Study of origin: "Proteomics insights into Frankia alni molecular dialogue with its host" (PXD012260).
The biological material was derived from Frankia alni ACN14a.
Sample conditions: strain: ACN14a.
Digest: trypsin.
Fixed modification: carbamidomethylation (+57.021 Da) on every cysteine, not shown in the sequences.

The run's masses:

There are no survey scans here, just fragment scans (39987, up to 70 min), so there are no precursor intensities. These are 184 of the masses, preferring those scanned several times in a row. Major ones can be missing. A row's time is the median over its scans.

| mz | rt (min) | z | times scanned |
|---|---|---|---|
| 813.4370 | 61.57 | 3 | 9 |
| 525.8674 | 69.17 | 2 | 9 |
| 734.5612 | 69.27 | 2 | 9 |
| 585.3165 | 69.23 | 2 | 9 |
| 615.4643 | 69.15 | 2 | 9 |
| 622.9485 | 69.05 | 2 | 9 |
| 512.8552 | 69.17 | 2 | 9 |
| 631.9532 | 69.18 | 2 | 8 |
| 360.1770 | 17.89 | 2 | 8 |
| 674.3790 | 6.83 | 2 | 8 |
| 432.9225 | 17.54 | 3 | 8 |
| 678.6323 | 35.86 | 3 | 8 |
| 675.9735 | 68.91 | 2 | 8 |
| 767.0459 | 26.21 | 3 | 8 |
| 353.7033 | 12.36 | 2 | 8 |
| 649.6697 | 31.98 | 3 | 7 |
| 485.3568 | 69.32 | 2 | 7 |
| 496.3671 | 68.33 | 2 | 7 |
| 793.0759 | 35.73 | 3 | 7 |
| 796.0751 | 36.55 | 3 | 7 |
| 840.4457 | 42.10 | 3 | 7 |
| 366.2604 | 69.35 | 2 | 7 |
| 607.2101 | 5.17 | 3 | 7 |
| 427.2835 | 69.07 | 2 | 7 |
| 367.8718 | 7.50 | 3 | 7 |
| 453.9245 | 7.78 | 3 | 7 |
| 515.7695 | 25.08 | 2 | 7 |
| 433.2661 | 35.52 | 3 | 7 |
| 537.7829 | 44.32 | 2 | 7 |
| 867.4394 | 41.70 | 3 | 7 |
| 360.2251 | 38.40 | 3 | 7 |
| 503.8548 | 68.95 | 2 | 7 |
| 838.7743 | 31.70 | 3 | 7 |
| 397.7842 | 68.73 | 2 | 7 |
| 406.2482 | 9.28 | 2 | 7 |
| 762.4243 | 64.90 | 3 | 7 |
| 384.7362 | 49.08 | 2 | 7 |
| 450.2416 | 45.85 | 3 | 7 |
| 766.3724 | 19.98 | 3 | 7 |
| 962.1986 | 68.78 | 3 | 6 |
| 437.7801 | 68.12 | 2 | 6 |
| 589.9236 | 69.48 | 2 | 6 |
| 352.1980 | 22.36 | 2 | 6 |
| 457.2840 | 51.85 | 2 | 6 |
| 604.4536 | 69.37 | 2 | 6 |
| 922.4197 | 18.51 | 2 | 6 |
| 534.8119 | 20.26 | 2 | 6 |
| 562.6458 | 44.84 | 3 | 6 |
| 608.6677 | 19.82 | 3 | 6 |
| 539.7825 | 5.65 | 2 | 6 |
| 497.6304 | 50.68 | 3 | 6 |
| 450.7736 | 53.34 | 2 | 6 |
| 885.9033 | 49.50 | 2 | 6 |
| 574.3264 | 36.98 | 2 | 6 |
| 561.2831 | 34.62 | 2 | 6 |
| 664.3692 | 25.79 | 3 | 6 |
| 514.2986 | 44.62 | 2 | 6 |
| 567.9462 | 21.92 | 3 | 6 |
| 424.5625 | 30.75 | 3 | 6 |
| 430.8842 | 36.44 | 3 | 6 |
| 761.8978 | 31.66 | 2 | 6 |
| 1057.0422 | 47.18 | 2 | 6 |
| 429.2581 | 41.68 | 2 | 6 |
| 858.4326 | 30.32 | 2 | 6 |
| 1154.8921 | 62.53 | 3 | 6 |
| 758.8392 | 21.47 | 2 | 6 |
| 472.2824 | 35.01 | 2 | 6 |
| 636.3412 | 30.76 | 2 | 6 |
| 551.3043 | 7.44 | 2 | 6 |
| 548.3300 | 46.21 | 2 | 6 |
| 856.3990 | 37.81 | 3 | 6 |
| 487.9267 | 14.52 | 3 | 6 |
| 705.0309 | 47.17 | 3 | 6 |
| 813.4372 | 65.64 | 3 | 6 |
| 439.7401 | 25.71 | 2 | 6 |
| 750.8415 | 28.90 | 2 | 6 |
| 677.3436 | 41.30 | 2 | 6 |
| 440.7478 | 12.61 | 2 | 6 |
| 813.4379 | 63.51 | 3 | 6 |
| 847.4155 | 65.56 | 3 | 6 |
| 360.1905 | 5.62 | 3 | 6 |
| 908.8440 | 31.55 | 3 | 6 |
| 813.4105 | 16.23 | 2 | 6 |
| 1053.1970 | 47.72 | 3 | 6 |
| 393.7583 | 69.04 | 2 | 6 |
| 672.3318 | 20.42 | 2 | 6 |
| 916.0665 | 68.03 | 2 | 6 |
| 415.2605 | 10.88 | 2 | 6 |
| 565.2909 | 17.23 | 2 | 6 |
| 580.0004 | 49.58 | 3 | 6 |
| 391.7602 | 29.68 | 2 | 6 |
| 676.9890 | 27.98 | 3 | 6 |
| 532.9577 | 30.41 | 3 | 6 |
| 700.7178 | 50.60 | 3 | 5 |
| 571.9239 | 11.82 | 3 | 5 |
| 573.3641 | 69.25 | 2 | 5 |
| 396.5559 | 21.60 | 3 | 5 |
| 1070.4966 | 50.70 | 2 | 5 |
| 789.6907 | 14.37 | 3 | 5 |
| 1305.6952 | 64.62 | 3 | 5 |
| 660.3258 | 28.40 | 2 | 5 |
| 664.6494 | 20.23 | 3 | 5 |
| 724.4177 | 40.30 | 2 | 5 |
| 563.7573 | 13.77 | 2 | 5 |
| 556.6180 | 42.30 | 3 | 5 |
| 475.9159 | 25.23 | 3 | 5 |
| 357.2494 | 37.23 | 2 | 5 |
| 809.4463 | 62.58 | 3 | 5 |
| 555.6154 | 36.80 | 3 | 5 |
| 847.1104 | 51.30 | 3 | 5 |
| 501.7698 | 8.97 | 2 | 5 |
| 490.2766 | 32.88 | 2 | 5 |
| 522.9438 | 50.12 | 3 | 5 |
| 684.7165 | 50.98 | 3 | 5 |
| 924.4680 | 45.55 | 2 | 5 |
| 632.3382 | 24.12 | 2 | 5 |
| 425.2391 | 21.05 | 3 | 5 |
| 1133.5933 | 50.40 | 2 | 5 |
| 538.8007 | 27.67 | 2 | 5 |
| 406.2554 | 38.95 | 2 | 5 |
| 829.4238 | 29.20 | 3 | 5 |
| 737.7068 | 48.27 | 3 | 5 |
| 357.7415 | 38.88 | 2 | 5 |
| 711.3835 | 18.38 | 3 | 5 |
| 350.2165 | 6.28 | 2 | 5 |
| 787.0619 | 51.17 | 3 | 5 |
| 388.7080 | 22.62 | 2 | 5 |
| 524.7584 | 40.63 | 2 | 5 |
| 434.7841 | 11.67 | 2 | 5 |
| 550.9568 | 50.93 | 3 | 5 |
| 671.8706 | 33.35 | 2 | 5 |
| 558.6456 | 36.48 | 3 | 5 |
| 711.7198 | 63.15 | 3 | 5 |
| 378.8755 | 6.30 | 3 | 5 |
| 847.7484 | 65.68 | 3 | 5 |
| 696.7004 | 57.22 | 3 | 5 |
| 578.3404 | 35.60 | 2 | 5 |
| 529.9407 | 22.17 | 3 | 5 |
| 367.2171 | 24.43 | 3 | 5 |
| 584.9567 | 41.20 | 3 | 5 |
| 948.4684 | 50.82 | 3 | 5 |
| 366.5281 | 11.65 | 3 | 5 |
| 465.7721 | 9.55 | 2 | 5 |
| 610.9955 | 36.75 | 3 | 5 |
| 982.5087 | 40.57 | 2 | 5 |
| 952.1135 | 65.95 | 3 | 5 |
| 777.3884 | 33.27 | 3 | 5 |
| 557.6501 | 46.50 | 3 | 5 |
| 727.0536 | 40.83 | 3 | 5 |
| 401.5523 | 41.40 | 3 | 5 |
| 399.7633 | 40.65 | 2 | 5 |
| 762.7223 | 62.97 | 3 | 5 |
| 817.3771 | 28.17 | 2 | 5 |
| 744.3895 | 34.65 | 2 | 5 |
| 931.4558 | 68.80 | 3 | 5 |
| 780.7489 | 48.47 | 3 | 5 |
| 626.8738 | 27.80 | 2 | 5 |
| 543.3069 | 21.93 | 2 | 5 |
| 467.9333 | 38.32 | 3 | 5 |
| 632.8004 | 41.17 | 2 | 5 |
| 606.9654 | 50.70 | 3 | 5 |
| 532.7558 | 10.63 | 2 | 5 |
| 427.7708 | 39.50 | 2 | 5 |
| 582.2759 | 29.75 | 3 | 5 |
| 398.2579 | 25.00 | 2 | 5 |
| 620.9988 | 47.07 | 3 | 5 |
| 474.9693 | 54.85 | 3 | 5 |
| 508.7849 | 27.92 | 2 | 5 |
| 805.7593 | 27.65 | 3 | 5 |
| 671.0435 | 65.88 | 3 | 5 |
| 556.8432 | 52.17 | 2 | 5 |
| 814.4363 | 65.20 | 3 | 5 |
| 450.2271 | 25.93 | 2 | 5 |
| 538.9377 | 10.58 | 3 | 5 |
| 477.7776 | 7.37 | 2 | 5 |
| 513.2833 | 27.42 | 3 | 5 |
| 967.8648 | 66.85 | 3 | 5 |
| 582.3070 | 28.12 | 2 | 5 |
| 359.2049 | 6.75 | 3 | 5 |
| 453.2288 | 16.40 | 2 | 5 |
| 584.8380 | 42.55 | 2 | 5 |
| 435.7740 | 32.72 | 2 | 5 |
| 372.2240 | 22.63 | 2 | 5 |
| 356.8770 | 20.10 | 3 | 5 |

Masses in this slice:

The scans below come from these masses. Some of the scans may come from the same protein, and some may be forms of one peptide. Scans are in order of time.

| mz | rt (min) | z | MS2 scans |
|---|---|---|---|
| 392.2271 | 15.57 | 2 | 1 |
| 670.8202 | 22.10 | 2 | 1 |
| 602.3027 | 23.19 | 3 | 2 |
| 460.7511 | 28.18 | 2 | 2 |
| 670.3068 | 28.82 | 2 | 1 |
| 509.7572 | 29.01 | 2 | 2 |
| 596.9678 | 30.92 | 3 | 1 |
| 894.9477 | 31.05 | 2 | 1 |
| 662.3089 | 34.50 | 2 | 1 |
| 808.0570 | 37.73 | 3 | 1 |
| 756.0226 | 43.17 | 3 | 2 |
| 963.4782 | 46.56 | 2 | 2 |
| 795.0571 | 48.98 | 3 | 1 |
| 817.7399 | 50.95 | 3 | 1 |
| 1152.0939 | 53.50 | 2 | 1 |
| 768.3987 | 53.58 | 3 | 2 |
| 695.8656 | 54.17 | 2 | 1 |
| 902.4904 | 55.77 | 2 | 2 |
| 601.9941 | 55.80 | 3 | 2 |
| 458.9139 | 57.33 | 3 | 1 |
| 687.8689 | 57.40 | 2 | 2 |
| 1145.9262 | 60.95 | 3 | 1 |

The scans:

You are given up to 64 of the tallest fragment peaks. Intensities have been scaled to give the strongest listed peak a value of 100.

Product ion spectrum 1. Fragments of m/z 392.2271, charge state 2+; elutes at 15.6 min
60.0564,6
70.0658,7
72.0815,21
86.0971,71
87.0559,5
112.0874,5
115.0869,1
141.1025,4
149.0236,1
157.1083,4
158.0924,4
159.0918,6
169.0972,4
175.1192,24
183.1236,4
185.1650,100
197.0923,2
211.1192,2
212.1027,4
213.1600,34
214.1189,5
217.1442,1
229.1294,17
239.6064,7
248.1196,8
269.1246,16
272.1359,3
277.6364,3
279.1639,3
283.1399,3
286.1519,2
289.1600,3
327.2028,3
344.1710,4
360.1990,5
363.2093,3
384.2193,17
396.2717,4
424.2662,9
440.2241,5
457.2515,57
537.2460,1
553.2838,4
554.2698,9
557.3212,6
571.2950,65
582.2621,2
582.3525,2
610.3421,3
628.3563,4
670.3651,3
Matched peaks: 70.0658 is imm P, 72.0815 is imm V, 86.0971 is imm L/I, 87.0559 is imm N, 112.0874 is imm R-NH3, 141.1025 is internal PA-CO, 157.1083 is y1-H2O, 158.0924 is y1-NH3, 169.0972 is internal PA, 175.1192 is y1, 185.1650 is a2, 212.1027 is internal NP, 213.1600 is b2, 214.1189 is internal VN, 229.1294 is y4²⁺, 272.1359 is y2-NH3, 277.6364 is y5-NH3²⁺, 283.1399 is internal NPA, 286.1519 is y5²⁺, 289.1600 is y2, 327.2028 is b3, 360.1990 is y3, 440.2241 is y4-NH3, 457.2515 is y4, 554.2698 is y5-NH3, 571.2950 is y5, 670.3651 is y6
Best hit: LVNPANR
Match probability: 99%
From: succinate dehydrogenase (sdhA, Q0RE27)

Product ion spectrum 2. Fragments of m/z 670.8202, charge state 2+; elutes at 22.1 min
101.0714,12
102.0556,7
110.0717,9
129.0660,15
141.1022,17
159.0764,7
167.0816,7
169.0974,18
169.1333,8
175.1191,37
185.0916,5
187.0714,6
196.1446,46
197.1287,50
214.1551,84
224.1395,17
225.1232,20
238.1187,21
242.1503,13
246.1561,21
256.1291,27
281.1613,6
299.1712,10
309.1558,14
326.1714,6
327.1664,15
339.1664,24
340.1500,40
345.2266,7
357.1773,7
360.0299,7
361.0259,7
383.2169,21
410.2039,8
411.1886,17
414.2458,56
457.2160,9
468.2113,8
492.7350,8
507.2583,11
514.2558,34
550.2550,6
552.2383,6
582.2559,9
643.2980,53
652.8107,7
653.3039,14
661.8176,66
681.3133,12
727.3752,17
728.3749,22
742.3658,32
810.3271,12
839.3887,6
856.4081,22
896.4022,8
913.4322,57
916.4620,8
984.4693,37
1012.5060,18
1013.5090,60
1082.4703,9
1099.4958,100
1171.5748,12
Matched peaks: 101.0714 is a1, 102.0556 is imm E, 110.0717 is imm H, 129.0660 is internal AG, 159.0764 is internal DA-CO, 175.1191 is y1, 187.0714 is internal DA, 214.1551 is a2, 224.1395 is b2-H2O, 225.1232 is b2-NH3, 242.1503 is b2, 246.1561 is y2, 339.1664 is b3-H2O, 340.1500 is b3-NH3, 357.1773 is b3, 383.2169 is y3, 410.2039 is b4-H2O, 411.1886 is b4-NH3, 457.2160 is y8²⁺, 468.2113 is b5-NH3, 492.7350 is y9²⁺, 514.2558 is y4, 550.2550 is y10²⁺, 582.2559 is b6-NH3, 643.2980 is y5, 661.8176 is precursor-H2O²⁺, 742.3658 is y6, 839.3887 is y7-NH3, 856.4081 is y7, 896.4022 is y8-NH3, 913.4322 is y8, 984.4693 is y9, 1082.4703 is y10-NH3, 1099.4958 is y10
Best hit: QIDAGNVEMHAR
Match probability: 99%
From: succinate dehydrogenase (sdhA, Q0RE27)
Likely co-fragmented peptide: APSAPSTPTDPAAR [z=2] - 169.0974 is b2, 256.1291 is b3, 327.1664 is b4, 414.2458 is y4, 727.3752 is y7, 1012.5060 is y10

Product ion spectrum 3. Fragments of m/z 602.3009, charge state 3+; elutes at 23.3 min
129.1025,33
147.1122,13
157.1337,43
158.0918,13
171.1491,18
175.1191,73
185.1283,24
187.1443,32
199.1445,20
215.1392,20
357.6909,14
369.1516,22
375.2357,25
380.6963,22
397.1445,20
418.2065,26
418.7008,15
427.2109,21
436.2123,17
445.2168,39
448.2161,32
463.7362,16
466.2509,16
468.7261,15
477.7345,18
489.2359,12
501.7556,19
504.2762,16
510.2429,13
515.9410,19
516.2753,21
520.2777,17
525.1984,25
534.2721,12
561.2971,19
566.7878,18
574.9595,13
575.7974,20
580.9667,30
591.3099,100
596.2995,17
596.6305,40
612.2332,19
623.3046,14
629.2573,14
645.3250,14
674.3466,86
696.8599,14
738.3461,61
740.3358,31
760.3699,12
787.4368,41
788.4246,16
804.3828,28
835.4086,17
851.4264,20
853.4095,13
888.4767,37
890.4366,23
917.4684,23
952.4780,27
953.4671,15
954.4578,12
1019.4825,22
Matched peaks: 158.0918 is y1-NH3, 175.1191 is y1, 187.1443 is internal LT-CO, 215.1392 is internal LT, 369.1516 is a4, 375.2357 is y3, 397.1445 is b4, 418.2065 is b8-H2O²⁺, 418.7008 is b8-NH3²⁺, 427.2109 is b8²⁺, 468.7261 is b9-H2O²⁺, 477.7345 is b9²⁺, 504.2762 is y4, 515.9410 is y13³⁺, 516.2753 is y13³⁺+i, 525.1984 is b5, 534.2721 is b10²⁺, 580.9667 is precursor-CH4SO³⁺, 591.3099 is y5, 596.2995 is precursor-H2O³⁺, 596.6305 is precursor-NH3³⁺, 612.2332 is b6, 674.3466 is y6-CH4SO, 738.3461 is y6, 740.3358 is b7, 835.4086 is b8-H2O, 851.4264 is y7, 853.4095 is b8, 888.4767 is y8-CH4SO, 952.4780 is y8, 954.4578 is b9
Best hit: SGDHQSKLTLM(ox)SESLR
Match probability: 99%
From: succinate dehydrogenase (sdhA, Q0RE27)
Likely co-fragmented peptide: EHRLSHELENIGTDR [z=3] - 448.2161 is y4, 561.2971 is y5, 804.3828 is y7, 917.4684 is y8

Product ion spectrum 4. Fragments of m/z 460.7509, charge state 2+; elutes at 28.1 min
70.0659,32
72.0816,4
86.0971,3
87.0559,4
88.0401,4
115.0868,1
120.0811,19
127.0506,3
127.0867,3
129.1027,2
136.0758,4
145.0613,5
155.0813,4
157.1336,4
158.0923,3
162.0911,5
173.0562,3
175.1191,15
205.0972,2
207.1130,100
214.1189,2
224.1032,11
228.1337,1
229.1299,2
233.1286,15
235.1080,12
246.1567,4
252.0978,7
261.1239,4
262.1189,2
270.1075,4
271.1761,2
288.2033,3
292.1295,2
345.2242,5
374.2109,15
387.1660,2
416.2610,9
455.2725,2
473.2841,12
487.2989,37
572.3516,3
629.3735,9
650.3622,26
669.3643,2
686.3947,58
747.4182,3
Matched peaks: 72.0816 is imm V, 120.0811 is imm F, 158.0923 is y1-NH3, 175.1191 is y1, 205.0972 is internal FG, 207.1130 is a2, 214.1189 is internal GGV, 228.1337 is internal VQ, 229.1299 is y2-NH3, 235.1080 is b2, 246.1567 is y2, 262.1189 is internal FGG, 292.1295 is b3, 345.2242 is y3, 455.2725 is y4-H2O, 473.2841 is y4, 572.3516 is y5, 629.3735 is y6, 669.3643 is y7-NH3, 686.3947 is y7
Best hit: SFGGVQVAR
Match probability: 99%
From: succinate dehydrogenase (sdhA, Q0RE27)
Likely co-fragmented peptide: DGPYAQLR [z=2] - 173.0562 is b2, 270.1075 is b3, 288.2033 is y2, 416.2610 is y3, 487.2989 is y4, 650.3622 is y5, 747.4182 is y6

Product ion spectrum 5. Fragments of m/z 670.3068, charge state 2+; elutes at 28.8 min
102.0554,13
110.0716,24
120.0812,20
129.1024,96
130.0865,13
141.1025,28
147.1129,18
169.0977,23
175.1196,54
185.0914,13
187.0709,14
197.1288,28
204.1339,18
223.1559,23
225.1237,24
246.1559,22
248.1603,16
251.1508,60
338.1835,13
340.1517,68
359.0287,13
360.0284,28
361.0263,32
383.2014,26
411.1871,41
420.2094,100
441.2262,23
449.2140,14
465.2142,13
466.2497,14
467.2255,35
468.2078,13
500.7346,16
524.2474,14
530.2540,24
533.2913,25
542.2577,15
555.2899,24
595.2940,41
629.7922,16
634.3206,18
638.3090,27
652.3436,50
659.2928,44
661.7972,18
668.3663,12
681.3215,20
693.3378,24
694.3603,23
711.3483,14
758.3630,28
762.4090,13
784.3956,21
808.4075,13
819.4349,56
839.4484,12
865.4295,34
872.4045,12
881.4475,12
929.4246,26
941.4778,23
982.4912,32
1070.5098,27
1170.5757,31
Matched peaks: 102.0554 is imm E, 110.0716 is imm H, 175.1196 is y1, 197.1288 is a2, 225.1237 is b2, 246.1559 is y2, 340.1517 is b3, 411.1871 is b4, 465.2142 is y8²⁺, 466.2497 is y4-CH4SO, 468.2078 is b5, 500.7346 is y9²⁺, 530.2540 is y4, 595.2940 is y5-CH4SO, 638.3090 is precursor-CH4SO²⁺, 659.2928 is y5, 661.7972 is precursor-NH3²⁺, 681.3215 is b7, 694.3603 is y6-CH4SO, 758.3630 is y6, 808.4075 is y7-CH4SO, 865.4295 is y8-CH4SO, 872.4045 is y7, 929.4246 is y8
Best hit: (pyro)-QIDAGNVEM(ox)HAR
Match probability: 99%
From: succinate dehydrogenase (sdhA, Q0RE27)
Likely co-fragmented peptide: APSTYGGGLSVSSR [z=2] - 169.0977 is b2, 762.4090 is y8, 819.4349 is y9, 982.4912 is y10, 1170.5757 is y12

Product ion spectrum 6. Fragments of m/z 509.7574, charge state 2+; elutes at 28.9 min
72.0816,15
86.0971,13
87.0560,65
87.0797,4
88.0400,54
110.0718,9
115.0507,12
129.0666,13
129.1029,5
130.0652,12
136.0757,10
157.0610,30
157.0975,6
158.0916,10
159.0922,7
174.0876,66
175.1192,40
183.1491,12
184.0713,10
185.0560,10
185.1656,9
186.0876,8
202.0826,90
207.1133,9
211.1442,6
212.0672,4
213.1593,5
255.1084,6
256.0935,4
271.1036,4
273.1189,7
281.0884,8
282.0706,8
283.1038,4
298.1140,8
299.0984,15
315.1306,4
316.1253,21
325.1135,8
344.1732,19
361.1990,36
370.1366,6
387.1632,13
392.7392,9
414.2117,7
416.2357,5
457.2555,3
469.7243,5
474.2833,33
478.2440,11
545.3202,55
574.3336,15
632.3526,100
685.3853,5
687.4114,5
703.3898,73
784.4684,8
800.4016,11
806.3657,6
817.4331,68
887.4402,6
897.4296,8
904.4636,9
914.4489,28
Matched peaks: 86.0971 is imm L/I, 87.0560 is a1, 158.0916 is y1-NH3, 159.0922 is imm W, 174.0876 is a2, 175.1192 is y1, 184.0713 is b2-H2O, 185.0560 is b2-NH3, 186.0876 is internal NA, 202.0826 is b2, 255.1084 is internal SNA-H2O, 273.1189 is internal SNA, 298.1140 is b3-H2O, 299.0984 is b3-NH3, 316.1253 is b3, 344.1732 is y2-NH3, 361.1990 is y2, 370.1366 is b4-NH3, 387.1632 is b4, 457.2555 is y3-NH3, 474.2833 is y3, 545.3202 is y4, 632.3526 is y5, 685.3853 is y6-H2O, 703.3898 is y6, 800.4016 is y7-NH3, 817.4331 is y7, 887.4402 is y8-NH3, 904.4636 is y8
Best hit: NSNASAIWR
Match probability: 99%
From: succinate dehydrogenase (sdhA, Q0RE27)

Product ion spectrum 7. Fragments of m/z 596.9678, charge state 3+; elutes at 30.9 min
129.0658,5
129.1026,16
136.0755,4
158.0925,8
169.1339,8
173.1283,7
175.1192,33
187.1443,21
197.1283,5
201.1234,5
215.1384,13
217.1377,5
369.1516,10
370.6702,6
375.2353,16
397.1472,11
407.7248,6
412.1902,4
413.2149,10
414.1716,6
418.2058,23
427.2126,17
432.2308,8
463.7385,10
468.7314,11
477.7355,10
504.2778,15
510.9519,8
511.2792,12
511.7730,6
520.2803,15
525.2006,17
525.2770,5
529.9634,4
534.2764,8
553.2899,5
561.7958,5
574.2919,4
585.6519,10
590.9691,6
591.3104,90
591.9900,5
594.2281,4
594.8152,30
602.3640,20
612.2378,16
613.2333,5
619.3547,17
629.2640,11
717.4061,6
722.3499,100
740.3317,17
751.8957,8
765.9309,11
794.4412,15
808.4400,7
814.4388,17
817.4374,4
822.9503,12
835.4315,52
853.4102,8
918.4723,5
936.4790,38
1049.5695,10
Against scan 3, the neutral mass is about 16.00 Da lighter. Recurring here: scan 3's b8, b8²⁺, b9²⁺, b10²⁺, y1, y3, y4 and y5. Moved by the same mass: that scan's y6 to 722.3499, y7 to 835.4315, y8 to 936.4790.
Matched peaks: 158.0925 is y1-NH3, 173.1283 is internal SL-CO, 175.1192 is y1, 187.1443 is internal LT-CO, 197.1283 is internal LT-H2O, 201.1234 is internal SL, 215.1384 is internal LT, 369.1516 is a4, 370.6702 is b7²⁺, 375.2353 is y3, 397.1472 is b4, 418.2058 is b8-H2O²⁺, 427.2126 is b8²⁺, 468.7314 is b9-H2O²⁺, 477.7355 is b9²⁺, 504.2778 is y4, 525.2006 is b5, 534.2764 is b10²⁺, 590.9691 is precursor-H2O³⁺, 591.3104 is y5, 594.2281 is b6-H2O, 612.2378 is b6, 722.3499 is y6, 740.3317 is b7, 835.4315 is y7, 853.4102 is b8, 918.4723 is y8-H2O, 936.4790 is y8, 1049.5695 is y9
Best hit: SGDHQSKLTLMSESLR
Match probability: 99%
From: succinate dehydrogenase (sdhA, Q0RE27)

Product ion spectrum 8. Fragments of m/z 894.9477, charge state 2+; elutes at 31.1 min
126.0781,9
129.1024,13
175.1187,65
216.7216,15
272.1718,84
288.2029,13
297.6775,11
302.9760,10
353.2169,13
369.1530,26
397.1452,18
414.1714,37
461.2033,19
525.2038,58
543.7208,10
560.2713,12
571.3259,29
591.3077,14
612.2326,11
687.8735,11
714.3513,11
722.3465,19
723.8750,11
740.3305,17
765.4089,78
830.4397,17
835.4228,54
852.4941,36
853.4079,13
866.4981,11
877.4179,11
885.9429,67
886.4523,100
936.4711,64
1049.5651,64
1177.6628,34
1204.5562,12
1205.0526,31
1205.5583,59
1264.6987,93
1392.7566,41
Same neutral mass as scan 7, in a different charge state and at about the same time. Shared peaks include scan 7's b7, b8, y1, y5, y6, y7, y8 and y9.
Matched peaks: 175.1187 is y1, 288.2029 is y2, 369.1530 is a4, 397.1452 is b4, 461.2033 is internal LMSE, 525.2038 is b5, 591.3077 is y5, 612.2326 is b6, 687.8735 is y12-H2O²⁺, 722.3465 is y6, 740.3305 is b7, 765.4089 is y13²⁺, 835.4228 is y7, 853.4079 is b8, 885.9429 is precursor-H2O²⁺, 886.4523 is precursor-H2O²⁺+i, 936.4711 is y8, 1049.5651 is y9, 1177.6628 is y10, 1264.6987 is y11, 1392.7566 is y12
Best hit: SGDHQSKLTLMSESLR
Match probability: 99%
From: succinate dehydrogenase (sdhA, Q0RE27)

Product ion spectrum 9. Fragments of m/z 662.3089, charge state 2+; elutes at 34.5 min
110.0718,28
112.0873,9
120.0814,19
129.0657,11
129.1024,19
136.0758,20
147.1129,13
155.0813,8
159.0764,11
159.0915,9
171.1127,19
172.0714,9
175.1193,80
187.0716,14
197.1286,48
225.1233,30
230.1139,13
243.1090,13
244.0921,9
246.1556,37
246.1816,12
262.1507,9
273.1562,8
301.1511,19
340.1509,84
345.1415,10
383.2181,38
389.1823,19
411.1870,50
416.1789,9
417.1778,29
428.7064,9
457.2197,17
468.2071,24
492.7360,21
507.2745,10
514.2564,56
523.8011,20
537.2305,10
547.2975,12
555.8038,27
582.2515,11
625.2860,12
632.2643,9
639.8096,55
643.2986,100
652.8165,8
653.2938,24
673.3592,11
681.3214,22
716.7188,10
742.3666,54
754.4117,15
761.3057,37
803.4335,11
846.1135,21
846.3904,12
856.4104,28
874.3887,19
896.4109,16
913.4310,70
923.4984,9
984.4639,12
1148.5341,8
Compared with scan 5, this peptide measures about 16.00 Da lighter. The peaks in common include scan 5's b2, b3, b4, b5, b7, y1 and y2. Moved by the same mass: that scan's y4 to 514.2564, y5 to 643.2986, y6 to 742.3666, y7 to 856.4104, y8 to 913.4310.
Matched peaks: 110.0718 is imm H, 112.0873 is imm R-NH3, 129.0657 is internal AG, 159.0764 is internal DA-CO, 172.0714 is internal GN, 175.1193 is y1, 187.0716 is internal DA, 197.1286 is a2, 225.1233 is b2, 243.1090 is internal AGN, 244.0921 is internal DAG, 246.1556 is y2, 340.1509 is b3, 383.2181 is y3, 411.1870 is b4, 428.7064 is y7²⁺, 457.2197 is y8²⁺, 468.2071 is b5, 492.7360 is y9²⁺, 514.2564 is y4, 582.2515 is b6, 625.2860 is y5-H2O, 643.2986 is y5, 681.3214 is b7, 742.3666 is y6, 856.4104 is y7, 896.4109 is y8-NH3, 913.4310 is y8, 984.4639 is y9
Best hit: (pyro)-QIDAGNVEMHAR
Match probability: 99%
From: succinate dehydrogenase (sdhA, Q0RE27)

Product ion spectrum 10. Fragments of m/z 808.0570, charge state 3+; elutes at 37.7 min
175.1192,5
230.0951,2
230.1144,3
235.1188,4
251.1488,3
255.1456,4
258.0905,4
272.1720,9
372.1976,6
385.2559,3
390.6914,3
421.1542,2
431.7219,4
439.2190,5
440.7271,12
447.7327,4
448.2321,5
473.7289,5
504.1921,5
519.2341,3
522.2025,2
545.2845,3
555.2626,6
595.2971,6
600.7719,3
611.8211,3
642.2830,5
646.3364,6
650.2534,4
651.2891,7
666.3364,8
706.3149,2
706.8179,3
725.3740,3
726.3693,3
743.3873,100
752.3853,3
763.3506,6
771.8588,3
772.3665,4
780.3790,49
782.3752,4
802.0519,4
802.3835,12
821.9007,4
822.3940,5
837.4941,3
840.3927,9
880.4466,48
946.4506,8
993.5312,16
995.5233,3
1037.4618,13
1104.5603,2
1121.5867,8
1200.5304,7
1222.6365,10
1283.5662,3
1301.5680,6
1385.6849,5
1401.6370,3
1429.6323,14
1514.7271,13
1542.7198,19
Matched peaks: 175.1192 is y1, 230.0951 is internal PC-CO, 230.1144 is internal TQ, 235.1188 is internal HP, 251.1488 is internal IH, 255.1456 is y2-NH3, 258.0905 is internal PC, 272.1720 is y2, 372.1976 is y6²⁺, 385.2559 is y3, 390.6914 is b7²⁺, 421.1542 is internal PCY, 431.7219 is y7-H2O²⁺, 439.2190 is b8²⁺, 440.7271 is y7²⁺, 448.2321 is b4, 519.2341 is b9²⁺, 522.2025 is internal PCYT, 545.2845 is y4, 595.2971 is b5, 600.7719 is b10²⁺, 611.8211 is y10²⁺, 642.2830 is b11-H2O²⁺, 646.3364 is y5, 651.2891 is b11²⁺, 666.3364 is b6, 706.3149 is b12-H2O²⁺, 706.8179 is b12-H2O²⁺+i, 725.3740 is y6-H2O, 743.3873 is y6, 752.3853 is a7, 763.3506 is b7-NH3, 771.8588 is b13²⁺, 772.3665 is b13²⁺+i, 780.3790 is b7, 802.0519 is precursor-H2O³⁺, 802.3835 is precursor-NH3³⁺, 821.9007 is y13²⁺, 840.3927 is b14²⁺, 880.4466 is y7, 993.5312 is y8, 1037.4618 is b9, 1104.5603 is y9-NH3, 1121.5867 is y9, 1200.5304 is b10, 1222.6365 is y10, 1283.5662 is b11-H2O, 1301.5680 is b11, 1401.6370 is a12, 1429.6323 is b12, 1514.7271 is a13, 1542.7198 is b13
Best hit: RGAYFANPCYTQIHPTCIPR
Match probability: 99%
From: succinate dehydrogenase (sdhA, Q0RE27)

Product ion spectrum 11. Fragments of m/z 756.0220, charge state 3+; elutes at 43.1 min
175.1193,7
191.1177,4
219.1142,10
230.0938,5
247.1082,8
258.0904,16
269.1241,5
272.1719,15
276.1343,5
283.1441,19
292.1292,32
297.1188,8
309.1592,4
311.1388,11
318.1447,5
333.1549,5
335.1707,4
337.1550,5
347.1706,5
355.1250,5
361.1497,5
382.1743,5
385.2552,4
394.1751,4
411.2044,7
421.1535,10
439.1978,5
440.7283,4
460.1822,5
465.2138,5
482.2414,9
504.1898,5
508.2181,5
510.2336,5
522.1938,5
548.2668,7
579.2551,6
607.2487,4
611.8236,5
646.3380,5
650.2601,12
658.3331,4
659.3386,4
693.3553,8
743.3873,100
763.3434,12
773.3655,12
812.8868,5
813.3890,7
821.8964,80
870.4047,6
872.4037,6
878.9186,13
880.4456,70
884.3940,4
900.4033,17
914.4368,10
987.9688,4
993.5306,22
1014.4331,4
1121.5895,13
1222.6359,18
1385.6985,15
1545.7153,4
Compared with scan 10, this peptide measures about 156.11 Da lighter. The peaks in common include scan 10's y6, y7, y7²⁺, y8, y9, y10, y10²⁺ and y13²⁺. Moved by the same mass: that scan's b4 to 292.1292 (b3 here), b5 to 439.1978 (b4 here), b6 to 510.2336 (b5 here).
Matched peaks: 175.1193 is y1, 191.1177 is internal FA-CO, 219.1142 is internal FA, 230.0938 is internal PC-CO, 258.0904 is internal PC, 272.1719 is y2, 283.1441 is internal YF-CO, 292.1292 is b3, 311.1388 is internal YF, 333.1549 is internal FAN, 382.1743 is internal AYF, 385.2552 is y3, 411.2044 is a4, 421.1535 is internal PCY, 439.1978 is b4, 440.7283 is y7²⁺, 482.2414 is a5, 510.2336 is b5, 607.2487 is b6-NH3, 611.8236 is y10²⁺, 646.3380 is y5, 650.2601 is internal PCYTQ, 693.3553 is y11²⁺, 743.3873 is y6, 763.3434 is internal PCYTQI, 773.3655 is y12²⁺, 812.8868 is y13-H2O²⁺, 813.3890 is y13-NH3²⁺, 821.8964 is y13²⁺, 870.4047 is y14-NH3²⁺, 878.9186 is y14²⁺, 880.4456 is y7, 914.4368 is y15²⁺, 987.9688 is y16²⁺, 993.5306 is y8, 1121.5895 is y9, 1222.6359 is y10, 1385.6985 is y11
Best hit: GAYFANPCYTQIHPTCIPR
Match probability: 99%
From: succinate dehydrogenase (sdhA, Q0RE27)

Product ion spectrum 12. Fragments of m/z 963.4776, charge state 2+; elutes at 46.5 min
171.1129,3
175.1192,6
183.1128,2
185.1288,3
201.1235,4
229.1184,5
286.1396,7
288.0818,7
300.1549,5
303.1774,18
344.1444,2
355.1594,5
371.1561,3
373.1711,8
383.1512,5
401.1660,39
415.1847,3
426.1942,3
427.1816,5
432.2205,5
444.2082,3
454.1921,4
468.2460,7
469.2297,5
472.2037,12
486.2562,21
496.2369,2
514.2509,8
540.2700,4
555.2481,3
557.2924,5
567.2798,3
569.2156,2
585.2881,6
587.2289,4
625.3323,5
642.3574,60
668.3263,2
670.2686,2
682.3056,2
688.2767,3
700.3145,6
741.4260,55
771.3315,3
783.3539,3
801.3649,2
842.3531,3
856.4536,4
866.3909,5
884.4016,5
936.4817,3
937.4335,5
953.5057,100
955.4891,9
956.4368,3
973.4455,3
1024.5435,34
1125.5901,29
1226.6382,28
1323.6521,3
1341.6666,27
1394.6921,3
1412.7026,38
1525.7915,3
Matched peaks: 171.1129 is b2, 175.1192 is y1, 185.1288 is internal IA, 201.1235 is internal DI-CO, 229.1184 is internal DI, 286.1396 is b3, 288.0818 is internal GDD, 300.1549 is internal DIA, 303.1774 is y2, 344.1444 is internal DDI, 373.1711 is a4, 401.1660 is b4, 415.1847 is internal DDIA, 432.2205 is y3, 468.2460 is internal PIEQ, 486.2562 is a5, 496.2369 is b5-H2O, 514.2509 is b5, 557.2924 is a6, 567.2798 is b6-H2O, 585.2881 is b6, 625.3323 is y5-NH3, 642.3574 is y5, 682.3056 is b7-H2O, 700.3145 is b7, 741.4260 is y6, 783.3539 is b8-H2O, 801.3649 is b8, 856.4536 is y7, 884.4016 is b9-H2O, 936.4817 is y8-NH3, 953.5057 is y8, 973.4455 is b10, 1024.5435 is y9, 1125.5901 is y10, 1226.6382 is y11, 1323.6521 is y12-H2O, 1341.6666 is y12, 1394.6921 is y13-H2O, 1412.7026 is y13, 1525.7915 is y14
Best hit: LGDDIADTTAPDVPIEQR
Match probability: 99%
From: succinate dehydrogenase (sdhA, Q0RE27)

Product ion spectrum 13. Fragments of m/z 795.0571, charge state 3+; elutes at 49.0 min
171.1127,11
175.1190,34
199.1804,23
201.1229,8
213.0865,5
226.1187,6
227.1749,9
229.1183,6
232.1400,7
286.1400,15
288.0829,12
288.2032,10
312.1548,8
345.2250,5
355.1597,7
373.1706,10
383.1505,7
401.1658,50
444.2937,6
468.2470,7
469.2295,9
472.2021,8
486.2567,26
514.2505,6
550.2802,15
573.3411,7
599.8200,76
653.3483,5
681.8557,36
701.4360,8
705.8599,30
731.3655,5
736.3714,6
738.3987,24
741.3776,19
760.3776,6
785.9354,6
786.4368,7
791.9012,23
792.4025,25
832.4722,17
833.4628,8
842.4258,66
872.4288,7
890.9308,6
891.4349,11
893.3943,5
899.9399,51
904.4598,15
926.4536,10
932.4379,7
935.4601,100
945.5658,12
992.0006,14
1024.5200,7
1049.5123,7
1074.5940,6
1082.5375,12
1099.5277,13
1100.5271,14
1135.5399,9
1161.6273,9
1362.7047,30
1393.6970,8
Relative to scan 12, this peptide measures about 457.21 Da heavier. Recurring here: that scan's b2, b3, b4, b5 and y1. Moved by the same mass: scan 12's y2 to 760.3776 (y5 here).
Matched peaks: 171.1127 is b2, 175.1190 is y1, 201.1229 is internal DI-CO, 213.0865 is internal PD, 229.1183 is internal DI, 286.1400 is b3, 288.0829 is internal GDD, 312.1548 is internal PDV, 373.1706 is a4, 401.1658 is b4, 468.2470 is internal PIEQ, 486.2567 is a5, 514.2505 is b5, 550.2802 is y8²⁺, 599.8200 is y9²⁺, 705.8599 is y11²⁺, 741.3776 is y12²⁺, 760.3776 is y5, 791.9012 is y13²⁺, 792.4025 is y13²⁺+i, 842.4258 is y14²⁺, 890.9308 is y15-H2O²⁺, 891.4349 is y15-H2O²⁺+i, 899.9399 is y15²⁺, 926.4536 is y16-H2O²⁺, 935.4601 is y16²⁺, 992.0006 is y17²⁺, 1049.5123 is y18²⁺, 1082.5375 is y8-NH3, 1135.5399 is y20²⁺, 1393.6970 is y11-NH3
Best hit: LGDDIADTTAPDVPIEQRWDR
Match probability: 99%
From: succinate dehydrogenase (sdhA, Q0RE27)

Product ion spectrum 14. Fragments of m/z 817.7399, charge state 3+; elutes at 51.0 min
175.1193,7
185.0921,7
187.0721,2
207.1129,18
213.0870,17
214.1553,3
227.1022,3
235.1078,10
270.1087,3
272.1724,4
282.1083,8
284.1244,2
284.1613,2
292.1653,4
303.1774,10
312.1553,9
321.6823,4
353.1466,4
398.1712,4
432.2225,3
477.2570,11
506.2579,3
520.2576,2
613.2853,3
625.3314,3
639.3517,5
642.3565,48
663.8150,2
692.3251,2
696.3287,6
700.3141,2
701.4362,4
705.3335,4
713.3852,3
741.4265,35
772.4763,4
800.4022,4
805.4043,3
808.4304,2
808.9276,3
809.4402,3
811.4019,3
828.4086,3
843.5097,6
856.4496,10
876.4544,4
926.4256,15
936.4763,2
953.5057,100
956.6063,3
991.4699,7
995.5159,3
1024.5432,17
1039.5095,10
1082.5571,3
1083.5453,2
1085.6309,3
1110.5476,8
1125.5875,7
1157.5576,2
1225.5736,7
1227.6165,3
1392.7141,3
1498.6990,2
Relative to scan 12, the neutral mass is about 525.26 Da heavier. Recurring here: that scan's y2, y3, y5, y6, y7, y8, y9 and y10. Shifted by that mass: that scan's b3 to 811.4019 (b7 here), b4 to 926.4256 (b8 here), b5 to 1039.5095 (b9 here), b6 to 1110.5476 (b10 here), b7 to 1225.5736 (b11 here).
Matched peaks: 175.1193 is y1, 185.0921 is internal PD-CO, 187.0721 is internal AD, 207.1129 is a2, 213.0870 is internal PD, 235.1078 is b2, 284.1244 is internal APD, 292.1653 is internal YK, 303.1774 is y2, 312.1553 is internal PDV, 321.6823 is y5²⁺, 398.1712 is b3, 432.2225 is y3, 477.2570 is y8²⁺, 520.2576 is b9²⁺, 613.2853 is b11²⁺, 625.3314 is y5-NH3, 639.3517 is b5, 642.3565 is y5, 663.8150 is b12²⁺, 705.3335 is b13-H2O²⁺, 741.4265 is y6, 811.4019 is b7, 856.4496 is y7, 926.4256 is b8, 936.4763 is y8-NH3, 953.5057 is y8, 1024.5432 is y9, 1039.5095 is b9, 1082.5571 is a10, 1110.5476 is b10, 1125.5875 is y10, 1225.5736 is b11, 1498.6990 is b14
Best hit: SFYKLGDDIADTTAPDVPIEQR
Match probability: 99%
From: succinate dehydrogenase (sdhA, Q0RE27)

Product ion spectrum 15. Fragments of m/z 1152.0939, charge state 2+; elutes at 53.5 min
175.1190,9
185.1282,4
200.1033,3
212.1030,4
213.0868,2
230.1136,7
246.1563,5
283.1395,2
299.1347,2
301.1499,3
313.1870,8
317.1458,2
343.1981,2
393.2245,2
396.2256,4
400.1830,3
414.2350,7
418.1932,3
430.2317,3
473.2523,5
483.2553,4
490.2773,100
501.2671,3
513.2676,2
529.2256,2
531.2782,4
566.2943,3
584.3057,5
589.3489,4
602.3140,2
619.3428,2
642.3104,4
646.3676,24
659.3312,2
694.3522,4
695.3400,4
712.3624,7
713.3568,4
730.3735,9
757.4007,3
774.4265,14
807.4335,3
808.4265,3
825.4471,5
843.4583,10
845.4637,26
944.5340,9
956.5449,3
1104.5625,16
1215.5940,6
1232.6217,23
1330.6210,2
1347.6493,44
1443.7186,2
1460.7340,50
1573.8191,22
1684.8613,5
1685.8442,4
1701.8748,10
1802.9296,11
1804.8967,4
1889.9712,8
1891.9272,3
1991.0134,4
Matched peaks: 175.1190 is y1, 185.1282 is b2, 200.1033 is internal AQ, 212.1030 is internal QT-H2O, 230.1136 is internal QT, 246.1563 is y2, 283.1395 is internal AQT-H2O, 299.1347 is internal QTS-H2O, 301.1499 is internal AQT, 313.1870 is b3, 317.1458 is internal QTS, 343.1981 is internal TQI, 393.2245 is y3, 396.2256 is b4-H2O, 414.2350 is b4, 418.1932 is internal QTST, 430.2317 is internal STQI, 473.2523 is y4-NH3, 483.2553 is b5-H2O, 490.2773 is y4, 501.2671 is b5, 584.3057 is b6-H2O, 589.3489 is y5, 602.3140 is b6, 646.3676 is y6, 712.3624 is b7-H2O, 730.3735 is b7, 757.4007 is y7-NH3, 774.4265 is y7, 825.4471 is b8-H2O, 843.4583 is b8, 845.4637 is y8, 944.5340 is y9, 956.5449 is b9, 1104.5625 is y10, 1215.5940 is y11-NH3, 1232.6217 is y11, 1330.6210 is y12-NH3, 1347.6493 is y12, 1443.7186 is y13-NH3, 1460.7340 is y13, 1573.8191 is y14, 1684.8613 is y15-NH3, 1701.8748 is y15, 1802.9296 is y16, 1889.9712 is y17, 1991.0134 is y18
Best hit: LAQTSTQIIDQCVAQGVPFAR
Match probability: 99%
From: succinate dehydrogenase (sdhA, Q0RE27)

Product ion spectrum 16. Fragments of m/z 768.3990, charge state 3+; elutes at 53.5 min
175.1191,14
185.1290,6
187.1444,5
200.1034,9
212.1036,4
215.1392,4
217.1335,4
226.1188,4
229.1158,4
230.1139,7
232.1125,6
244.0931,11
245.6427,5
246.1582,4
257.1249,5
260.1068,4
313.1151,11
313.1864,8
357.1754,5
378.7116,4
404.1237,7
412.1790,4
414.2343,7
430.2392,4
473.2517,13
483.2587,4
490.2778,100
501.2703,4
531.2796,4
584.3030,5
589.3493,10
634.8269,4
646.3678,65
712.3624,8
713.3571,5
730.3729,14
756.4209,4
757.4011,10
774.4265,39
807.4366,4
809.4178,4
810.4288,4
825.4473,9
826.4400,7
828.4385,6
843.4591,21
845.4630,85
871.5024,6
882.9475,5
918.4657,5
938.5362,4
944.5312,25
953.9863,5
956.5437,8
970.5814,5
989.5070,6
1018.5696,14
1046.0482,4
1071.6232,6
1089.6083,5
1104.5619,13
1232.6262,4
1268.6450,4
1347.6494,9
The same neutral mass as scan 15, in a different charge state and at about the same time. Recurring here: scan 15's y5, y6, y7, y8, y9, y10, y11 and y12.
Matched peaks: 175.1191 is y1, 185.1290 is b2, 200.1034 is internal AQ, 212.1036 is internal QT-H2O, 230.1139 is internal QT, 232.1125 is internal CV-CO, 244.0931 is internal DQ, 245.6427 is y4²⁺, 246.1582 is y2, 257.1249 is internal AQG, 260.1068 is internal CV, 313.1864 is b3, 357.1754 is internal IDQ, 404.1237 is internal DQC, 414.2343 is b4, 473.2517 is y4-NH3, 483.2587 is b5-H2O, 490.2778 is y4, 501.2703 is b5, 584.3030 is b6-H2O, 589.3493 is y5, 646.3678 is y6, 712.3624 is b7-H2O, 730.3729 is b7, 757.4011 is y7-NH3, 774.4265 is y7, 825.4473 is b8-H2O, 828.4385 is y8-NH3, 843.4591 is b8, 845.4630 is y8, 938.5362 is b9-H2O, 944.5312 is y9, 956.5437 is b9, 1104.5619 is y10, 1232.6262 is y11, 1347.6494 is y12
Best hit: LAQTSTQIIDQCVAQGVPFAR
Match probability: 99%
From: succinate dehydrogenase (sdhA, Q0RE27)

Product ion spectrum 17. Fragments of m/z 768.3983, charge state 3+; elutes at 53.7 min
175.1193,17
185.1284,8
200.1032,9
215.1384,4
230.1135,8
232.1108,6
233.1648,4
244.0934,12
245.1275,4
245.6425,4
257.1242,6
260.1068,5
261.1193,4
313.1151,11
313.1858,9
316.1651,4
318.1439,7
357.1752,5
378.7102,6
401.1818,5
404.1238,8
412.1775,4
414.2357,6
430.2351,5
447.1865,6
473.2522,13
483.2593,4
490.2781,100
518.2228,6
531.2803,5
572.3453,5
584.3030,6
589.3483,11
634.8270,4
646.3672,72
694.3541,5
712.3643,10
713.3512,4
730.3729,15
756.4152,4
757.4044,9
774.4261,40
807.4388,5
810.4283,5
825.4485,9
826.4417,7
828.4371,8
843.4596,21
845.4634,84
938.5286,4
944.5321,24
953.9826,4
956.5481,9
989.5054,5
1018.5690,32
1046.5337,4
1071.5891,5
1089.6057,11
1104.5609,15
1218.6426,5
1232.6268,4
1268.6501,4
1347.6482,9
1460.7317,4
Same neutral mass as scan 15, at another charge and at about the same time. The peaks in common include scan 15's y6, y7, y8, y9, y10, y11, y12 and y13.
Matched peaks: 175.1193 is y1, 185.1284 is b2, 200.1032 is internal AQ, 230.1135 is internal QT, 232.1108 is internal CV-CO, 244.0934 is internal DQ, 245.1275 is internal PF, 245.6425 is y4²⁺, 257.1242 is internal AQG, 260.1068 is internal CV, 313.1858 is b3, 316.1651 is internal PFA, 357.1752 is internal IDQ, 404.1238 is internal DQC, 414.2357 is b4, 473.2522 is y4-NH3, 483.2593 is b5-H2O, 490.2781 is y4, 584.3030 is b6-H2O, 589.3483 is y5, 646.3672 is y6, 712.3643 is b7-H2O, 713.3512 is b7-NH3, 730.3729 is b7, 757.4044 is y7-NH3, 774.4261 is y7, 825.4485 is b8-H2O, 828.4371 is y8-NH3, 843.4596 is b8, 845.4634 is y8, 938.5286 is b9-H2O, 944.5321 is y9, 956.5481 is b9, 1104.5609 is y10, 1232.6268 is y11, 1347.6482 is y12, 1460.7317 is y13
Best hit: LAQTSTQIIDQCVAQGVPFAR
Match probability: 99%
From: succinate dehydrogenase (sdhA, Q0RE27)

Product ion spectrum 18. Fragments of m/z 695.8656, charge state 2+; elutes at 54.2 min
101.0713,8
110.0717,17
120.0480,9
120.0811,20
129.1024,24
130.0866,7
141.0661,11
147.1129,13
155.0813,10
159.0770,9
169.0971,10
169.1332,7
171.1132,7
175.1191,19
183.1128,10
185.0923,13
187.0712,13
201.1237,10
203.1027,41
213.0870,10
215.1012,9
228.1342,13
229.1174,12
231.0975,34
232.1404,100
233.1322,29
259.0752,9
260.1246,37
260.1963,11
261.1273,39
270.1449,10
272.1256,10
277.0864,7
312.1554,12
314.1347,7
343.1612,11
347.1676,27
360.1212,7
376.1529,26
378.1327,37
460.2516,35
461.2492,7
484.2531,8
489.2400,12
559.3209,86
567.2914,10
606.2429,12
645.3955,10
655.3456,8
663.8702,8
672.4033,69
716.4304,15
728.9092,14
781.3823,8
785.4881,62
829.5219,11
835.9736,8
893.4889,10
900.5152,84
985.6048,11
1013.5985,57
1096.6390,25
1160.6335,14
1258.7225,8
Matched peaks: 175.1191 is y1, 201.1237 is internal LD-CO, 203.1027 is a2, 213.0870 is b2-H2O, 229.1174 is internal LD, 231.0975 is b2, 232.1404 is y2, 233.1322 is internal M(ox)L-CO, 259.0752 is internal EM(ox)-H2O, 261.1273 is internal M(ox)L, 277.0864 is internal EM(ox), 314.1347 is b3-CH4SO, 347.1676 is y3, 360.1212 is b3-H2O, 376.1529 is internal M(ox)LD, 378.1327 is b3, 460.2516 is y4, 489.2400 is internal M(ox)LDL, 559.3209 is y5, 606.2429 is b5, 663.8702 is precursor-CH4SO²⁺, 672.4033 is y6, 785.4881 is y7, 900.5152 is y8, 1013.5985 is y9, 1096.6390 is y10-CH4SO, 1160.6335 is y10
Best hit: TEM(ox)LDLIVIDGR
Match probability: 99%
From: succinate dehydrogenase (sdhA, Q0RE27)
Likely co-fragmented peptide: AGVDPATLTTTAGVLAAADKIK [z=3] - 147.1129 is y1, 228.1342 is b3, 260.1963 is y2, 343.1612 is b4, 645.3955 is y6, 716.4304 is y7, 985.6048 is y10

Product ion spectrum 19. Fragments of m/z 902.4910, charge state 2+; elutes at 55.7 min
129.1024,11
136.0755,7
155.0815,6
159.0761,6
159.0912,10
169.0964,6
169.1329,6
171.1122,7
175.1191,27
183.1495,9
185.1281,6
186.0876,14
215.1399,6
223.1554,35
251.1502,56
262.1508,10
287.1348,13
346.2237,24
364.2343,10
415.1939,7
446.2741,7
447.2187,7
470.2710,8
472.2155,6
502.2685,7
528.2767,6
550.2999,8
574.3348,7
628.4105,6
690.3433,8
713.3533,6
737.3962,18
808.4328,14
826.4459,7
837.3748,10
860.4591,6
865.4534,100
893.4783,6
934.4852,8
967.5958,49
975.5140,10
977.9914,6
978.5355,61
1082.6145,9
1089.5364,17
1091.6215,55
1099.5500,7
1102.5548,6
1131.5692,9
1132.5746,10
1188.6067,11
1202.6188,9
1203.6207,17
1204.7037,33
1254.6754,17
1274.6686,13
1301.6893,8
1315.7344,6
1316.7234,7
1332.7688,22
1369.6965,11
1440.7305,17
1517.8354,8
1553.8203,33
Matched peaks: 136.0755 is imm Y, 159.0761 is internal TG, 171.1122 is internal IG, 175.1191 is y1, 185.1281 is internal AL, 186.0876 is b2, 262.1508 is y2, 287.1348 is b3, 415.1939 is internal QTGQ, 446.2741 is y4, 472.2155 is b5, 574.3348 is y5, 713.3533 is b7, 737.3962 is y6, 808.4328 is y7, 826.4459 is b8, 865.4534 is y8, 893.4783 is precursor-H2O²⁺, 978.5355 is y9, 1091.6215 is y10, 1204.7037 is y11, 1315.7344 is y12-NH3, 1332.7688 is y12, 1517.8354 is y14
Best hit: GQTGQQLLIGAYQALSR
Match probability: 99%
From: succinate dehydrogenase (sdhA, Q0RE27)

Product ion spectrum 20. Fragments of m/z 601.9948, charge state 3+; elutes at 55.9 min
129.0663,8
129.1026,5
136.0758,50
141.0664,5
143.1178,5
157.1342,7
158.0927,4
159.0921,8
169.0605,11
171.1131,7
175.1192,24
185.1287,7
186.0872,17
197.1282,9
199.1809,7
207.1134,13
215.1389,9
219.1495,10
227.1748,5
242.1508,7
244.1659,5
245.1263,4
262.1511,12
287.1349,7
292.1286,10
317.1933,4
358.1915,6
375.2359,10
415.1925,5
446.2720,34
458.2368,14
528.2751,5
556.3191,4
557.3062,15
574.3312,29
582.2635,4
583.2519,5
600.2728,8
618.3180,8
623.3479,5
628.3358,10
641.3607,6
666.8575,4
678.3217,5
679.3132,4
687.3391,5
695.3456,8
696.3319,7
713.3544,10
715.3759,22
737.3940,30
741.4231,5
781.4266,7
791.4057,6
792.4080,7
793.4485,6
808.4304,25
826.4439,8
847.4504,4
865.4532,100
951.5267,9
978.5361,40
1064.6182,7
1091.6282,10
The same neutral mass as scan 19, at another charge and at about the same time. Recurring here: that scan's y2, y4, y5, y6, y7, y8, y9 and y10.
Matched peaks: 129.0663 is internal GA, 136.0758 is imm Y, 143.1178 is internal IG-CO, 157.1342 is internal AL-CO, 158.0927 is a2, 169.0605 is b2-NH3, 171.1131 is internal IG, 175.1192 is y1, 185.1287 is internal AL, 186.0872 is b2, 199.1809 is internal LL-CO, 227.1748 is internal LL, 242.1508 is internal QL, 245.1263 is y2-NH3, 262.1511 is y2, 287.1349 is b3, 292.1286 is internal YQ, 375.2359 is y3, 415.1925 is internal QTGQ, 446.2720 is y4, 556.3191 is y5-H2O, 557.3062 is y5-NH3, 574.3312 is y5, 582.2635 is b6-H2O, 583.2519 is b6-NH3, 600.2728 is b6, 695.3456 is b7-H2O, 696.3319 is b7-NH3, 713.3544 is b7, 737.3940 is y6, 791.4057 is y7-NH3, 808.4304 is y7, 826.4439 is b8, 865.4532 is y8, 978.5361 is y9, 1091.6282 is y10
Best hit: GQTGQQLLIGAYQALSR
Match probability: 99%
From: succinate dehydrogenase (sdhA, Q0RE27)

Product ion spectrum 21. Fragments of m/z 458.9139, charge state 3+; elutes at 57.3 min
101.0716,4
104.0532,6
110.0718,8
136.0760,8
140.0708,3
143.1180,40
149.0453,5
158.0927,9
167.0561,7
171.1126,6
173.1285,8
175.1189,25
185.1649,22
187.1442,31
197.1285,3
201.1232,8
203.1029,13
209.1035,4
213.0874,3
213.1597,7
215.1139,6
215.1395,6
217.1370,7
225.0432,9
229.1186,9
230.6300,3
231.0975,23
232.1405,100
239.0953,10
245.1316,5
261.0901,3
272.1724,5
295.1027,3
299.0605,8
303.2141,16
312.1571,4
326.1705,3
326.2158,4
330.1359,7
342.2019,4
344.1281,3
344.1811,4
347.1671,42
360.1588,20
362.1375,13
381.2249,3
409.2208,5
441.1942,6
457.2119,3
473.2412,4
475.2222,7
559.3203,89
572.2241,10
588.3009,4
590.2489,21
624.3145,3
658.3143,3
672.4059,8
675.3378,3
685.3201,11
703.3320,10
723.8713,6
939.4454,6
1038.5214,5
Compared with scan 18, this peptide measures about 16.00 Da lighter. The peaks in common include scan 18's b2, y1, y2, y3, y5 and y6. Shifted by that mass: that scan's b3 to 362.1375, b5 to 590.2489.
Matched peaks: 104.0532 is imm M, 158.0927 is y1-NH3, 175.1189 is y1, 185.1649 is internal IV-CO, 201.1232 is internal LD-CO, 203.1029 is a2, 213.0874 is b2-H2O, 213.1597 is internal IV, 215.1139 is y2-NH3, 217.1370 is internal ML-CO, 229.1186 is internal LD, 230.6300 is y4²⁺, 231.0975 is b2, 232.1405 is y2, 245.1316 is internal ML, 261.0901 is internal EM, 342.2019 is internal LDL, 344.1281 is b3-H2O, 347.1671 is y3, 360.1588 is internal MLD, 362.1375 is b3, 457.2119 is b4-H2O, 473.2412 is internal MLDL, 475.2222 is b4, 559.3203 is y5, 590.2489 is b5, 672.4059 is y6, 675.3378 is a6, 685.3201 is b6-H2O, 703.3320 is b6
Best hit: TEMLDLIVIDGR
Match probability: 99%
From: succinate dehydrogenase (sdhA, Q0RE27)

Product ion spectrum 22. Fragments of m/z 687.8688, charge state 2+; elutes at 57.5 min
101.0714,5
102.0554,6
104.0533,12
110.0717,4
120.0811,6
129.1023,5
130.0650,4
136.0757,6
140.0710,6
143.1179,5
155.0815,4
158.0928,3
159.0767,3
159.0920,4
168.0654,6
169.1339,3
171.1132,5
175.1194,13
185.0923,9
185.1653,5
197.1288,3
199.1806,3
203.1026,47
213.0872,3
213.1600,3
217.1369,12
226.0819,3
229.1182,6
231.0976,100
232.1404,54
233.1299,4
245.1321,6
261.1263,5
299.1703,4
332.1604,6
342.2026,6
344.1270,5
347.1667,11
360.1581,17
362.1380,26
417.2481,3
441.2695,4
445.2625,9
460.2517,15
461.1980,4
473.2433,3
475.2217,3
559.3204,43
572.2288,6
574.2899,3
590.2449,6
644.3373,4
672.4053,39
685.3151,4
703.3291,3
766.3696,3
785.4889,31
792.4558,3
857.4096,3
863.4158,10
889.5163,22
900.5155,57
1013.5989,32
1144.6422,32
Same neutral mass as scan 21, in a different charge state and at about the same time. Recurring here: that scan's b4, b5, b6, y1, y2, y3, y5 and y6.
Matched peaks: 102.0554 is imm E, 104.0533 is imm M, 158.0928 is y1-NH3, 175.1194 is y1, 185.1653 is internal IV-CO, 203.1026 is a2, 213.0872 is b2-H2O, 213.1600 is internal IV, 217.1369 is internal ML-CO, 229.1182 is internal LD, 231.0976 is b2, 232.1404 is y2, 245.1321 is internal ML, 342.2026 is internal LDL, 344.1270 is b3-H2O, 347.1667 is y3, 360.1581 is internal MLD, 362.1380 is b3, 441.2695 is internal DLIV, 460.2517 is y4, 473.2433 is internal MLDL, 475.2217 is b4, 559.3204 is y5, 590.2449 is b5, 672.4053 is y6, 703.3291 is b6, 785.4889 is y7, 900.5155 is y8, 1013.5989 is y9, 1144.6422 is y10
Best hit: TEMLDLIVIDGR
Match probability: 99%
From: succinate dehydrogenase (sdhA, Q0RE27)

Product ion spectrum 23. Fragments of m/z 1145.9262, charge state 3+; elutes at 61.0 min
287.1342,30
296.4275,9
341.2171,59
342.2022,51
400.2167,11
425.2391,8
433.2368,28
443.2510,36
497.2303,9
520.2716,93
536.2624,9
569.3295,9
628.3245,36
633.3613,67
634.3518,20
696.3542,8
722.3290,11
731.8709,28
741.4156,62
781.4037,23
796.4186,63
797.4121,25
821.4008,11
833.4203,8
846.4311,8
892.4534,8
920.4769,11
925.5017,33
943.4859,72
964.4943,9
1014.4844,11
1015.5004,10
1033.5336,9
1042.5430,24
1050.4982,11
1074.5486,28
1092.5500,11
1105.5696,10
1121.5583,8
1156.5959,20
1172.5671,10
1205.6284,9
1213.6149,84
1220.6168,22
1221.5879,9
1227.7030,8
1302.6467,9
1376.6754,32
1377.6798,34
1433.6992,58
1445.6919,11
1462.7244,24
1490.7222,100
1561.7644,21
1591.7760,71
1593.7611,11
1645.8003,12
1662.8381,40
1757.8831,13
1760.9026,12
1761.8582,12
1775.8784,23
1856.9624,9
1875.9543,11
Matched peaks: 287.1342 is internal TGQ, 342.2022 is b3, 400.2167 is internal ITGQ, 425.2391 is b4-H2O, 433.2368 is y4, 443.2510 is b4, 520.2716 is y5, 628.3245 is b6, 633.3613 is y6, 741.4156 is b7, 796.4186 is y7, 943.4859 is y8, 1042.5430 is y9, 1074.5486 is b10-H2O, 1092.5500 is b10, 1156.5959 is y10, 1205.6284 is b11, 1213.6149 is y11, 1376.6754 is y12, 1377.6798 is y12+i, 1433.6992 is y13, 1445.6919 is b14-NH3, 1462.7244 is b14, 1490.7222 is y14, 1591.7760 is y15, 1645.8003 is y16-NH3, 1662.8381 is y16, 1757.8831 is y17-H2O, 1775.8784 is y17, 1856.9624 is y18-H2O
Best hit: DLITGQISTYIADAVVLATGGYGNVFYLSTNAK
Match probability: 99%
From: succinate dehydrogenase (sdhA, Q0RE27)

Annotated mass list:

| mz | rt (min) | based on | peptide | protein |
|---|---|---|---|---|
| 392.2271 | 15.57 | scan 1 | LVNPANR | sdhA |
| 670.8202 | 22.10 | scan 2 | QIDAGNVEMHAR | sdhA |
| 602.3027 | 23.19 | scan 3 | SGDHQSKLTLM(ox)SESLR | sdhA |
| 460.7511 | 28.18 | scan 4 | SFGGVQVAR | sdhA |
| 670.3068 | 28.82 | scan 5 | (pyro)-QIDAGNVEM(ox)HAR | sdhA |
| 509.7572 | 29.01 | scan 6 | NSNASAIWR | sdhA |
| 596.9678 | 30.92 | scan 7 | SGDHQSKLTLMSESLR | sdhA |
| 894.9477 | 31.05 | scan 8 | SGDHQSKLTLMSESLR | sdhA |
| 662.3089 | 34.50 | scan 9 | (pyro)-QIDAGNVEMHAR | sdhA |
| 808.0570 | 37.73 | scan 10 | RGAYFANPCYTQIHPTCIPR | sdhA |
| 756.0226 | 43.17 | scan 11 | GAYFANPCYTQIHPTCIPR | sdhA |
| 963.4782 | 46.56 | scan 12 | LGDDIADTTAPDVPIEQR | sdhA |
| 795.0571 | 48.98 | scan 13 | LGDDIADTTAPDVPIEQRWDR | sdhA |
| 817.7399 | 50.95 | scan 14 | SFYKLGDDIADTTAPDVPIEQR | sdhA |
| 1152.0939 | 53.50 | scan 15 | LAQTSTQIIDQCVAQGVPFAR | sdhA |
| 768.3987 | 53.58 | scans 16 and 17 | LAQTSTQIIDQCVAQGVPFAR | sdhA |
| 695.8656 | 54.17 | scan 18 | TEM(ox)LDLIVIDGR | sdhA |
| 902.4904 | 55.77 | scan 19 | GQTGQQLLIGAYQALSR | sdhA |
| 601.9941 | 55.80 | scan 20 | GQTGQQLLIGAYQALSR | sdhA |
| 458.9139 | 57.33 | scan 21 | TEMLDLIVIDGR | sdhA |
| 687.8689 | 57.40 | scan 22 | TEMLDLIVIDGR | sdhA |
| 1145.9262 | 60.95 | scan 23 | DLITGQISTYIADAVVLATGGYGNVFYLSTNAK | sdhA |

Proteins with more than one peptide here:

- Scans 1, 2, 3, 4, 5, 6, 7, 8, 9, 10, 11, 12, 13, 14, 15, 16, 17, 18, 19, 20, 21, 22 and 23: 14 peptides of succinate dehydrogenase (sdhA, Q0RE27). These scans cover residues 2-26, 33-39, 124-144, 154-162, 168-208, 216-257 and 261-296 of its 645 residues.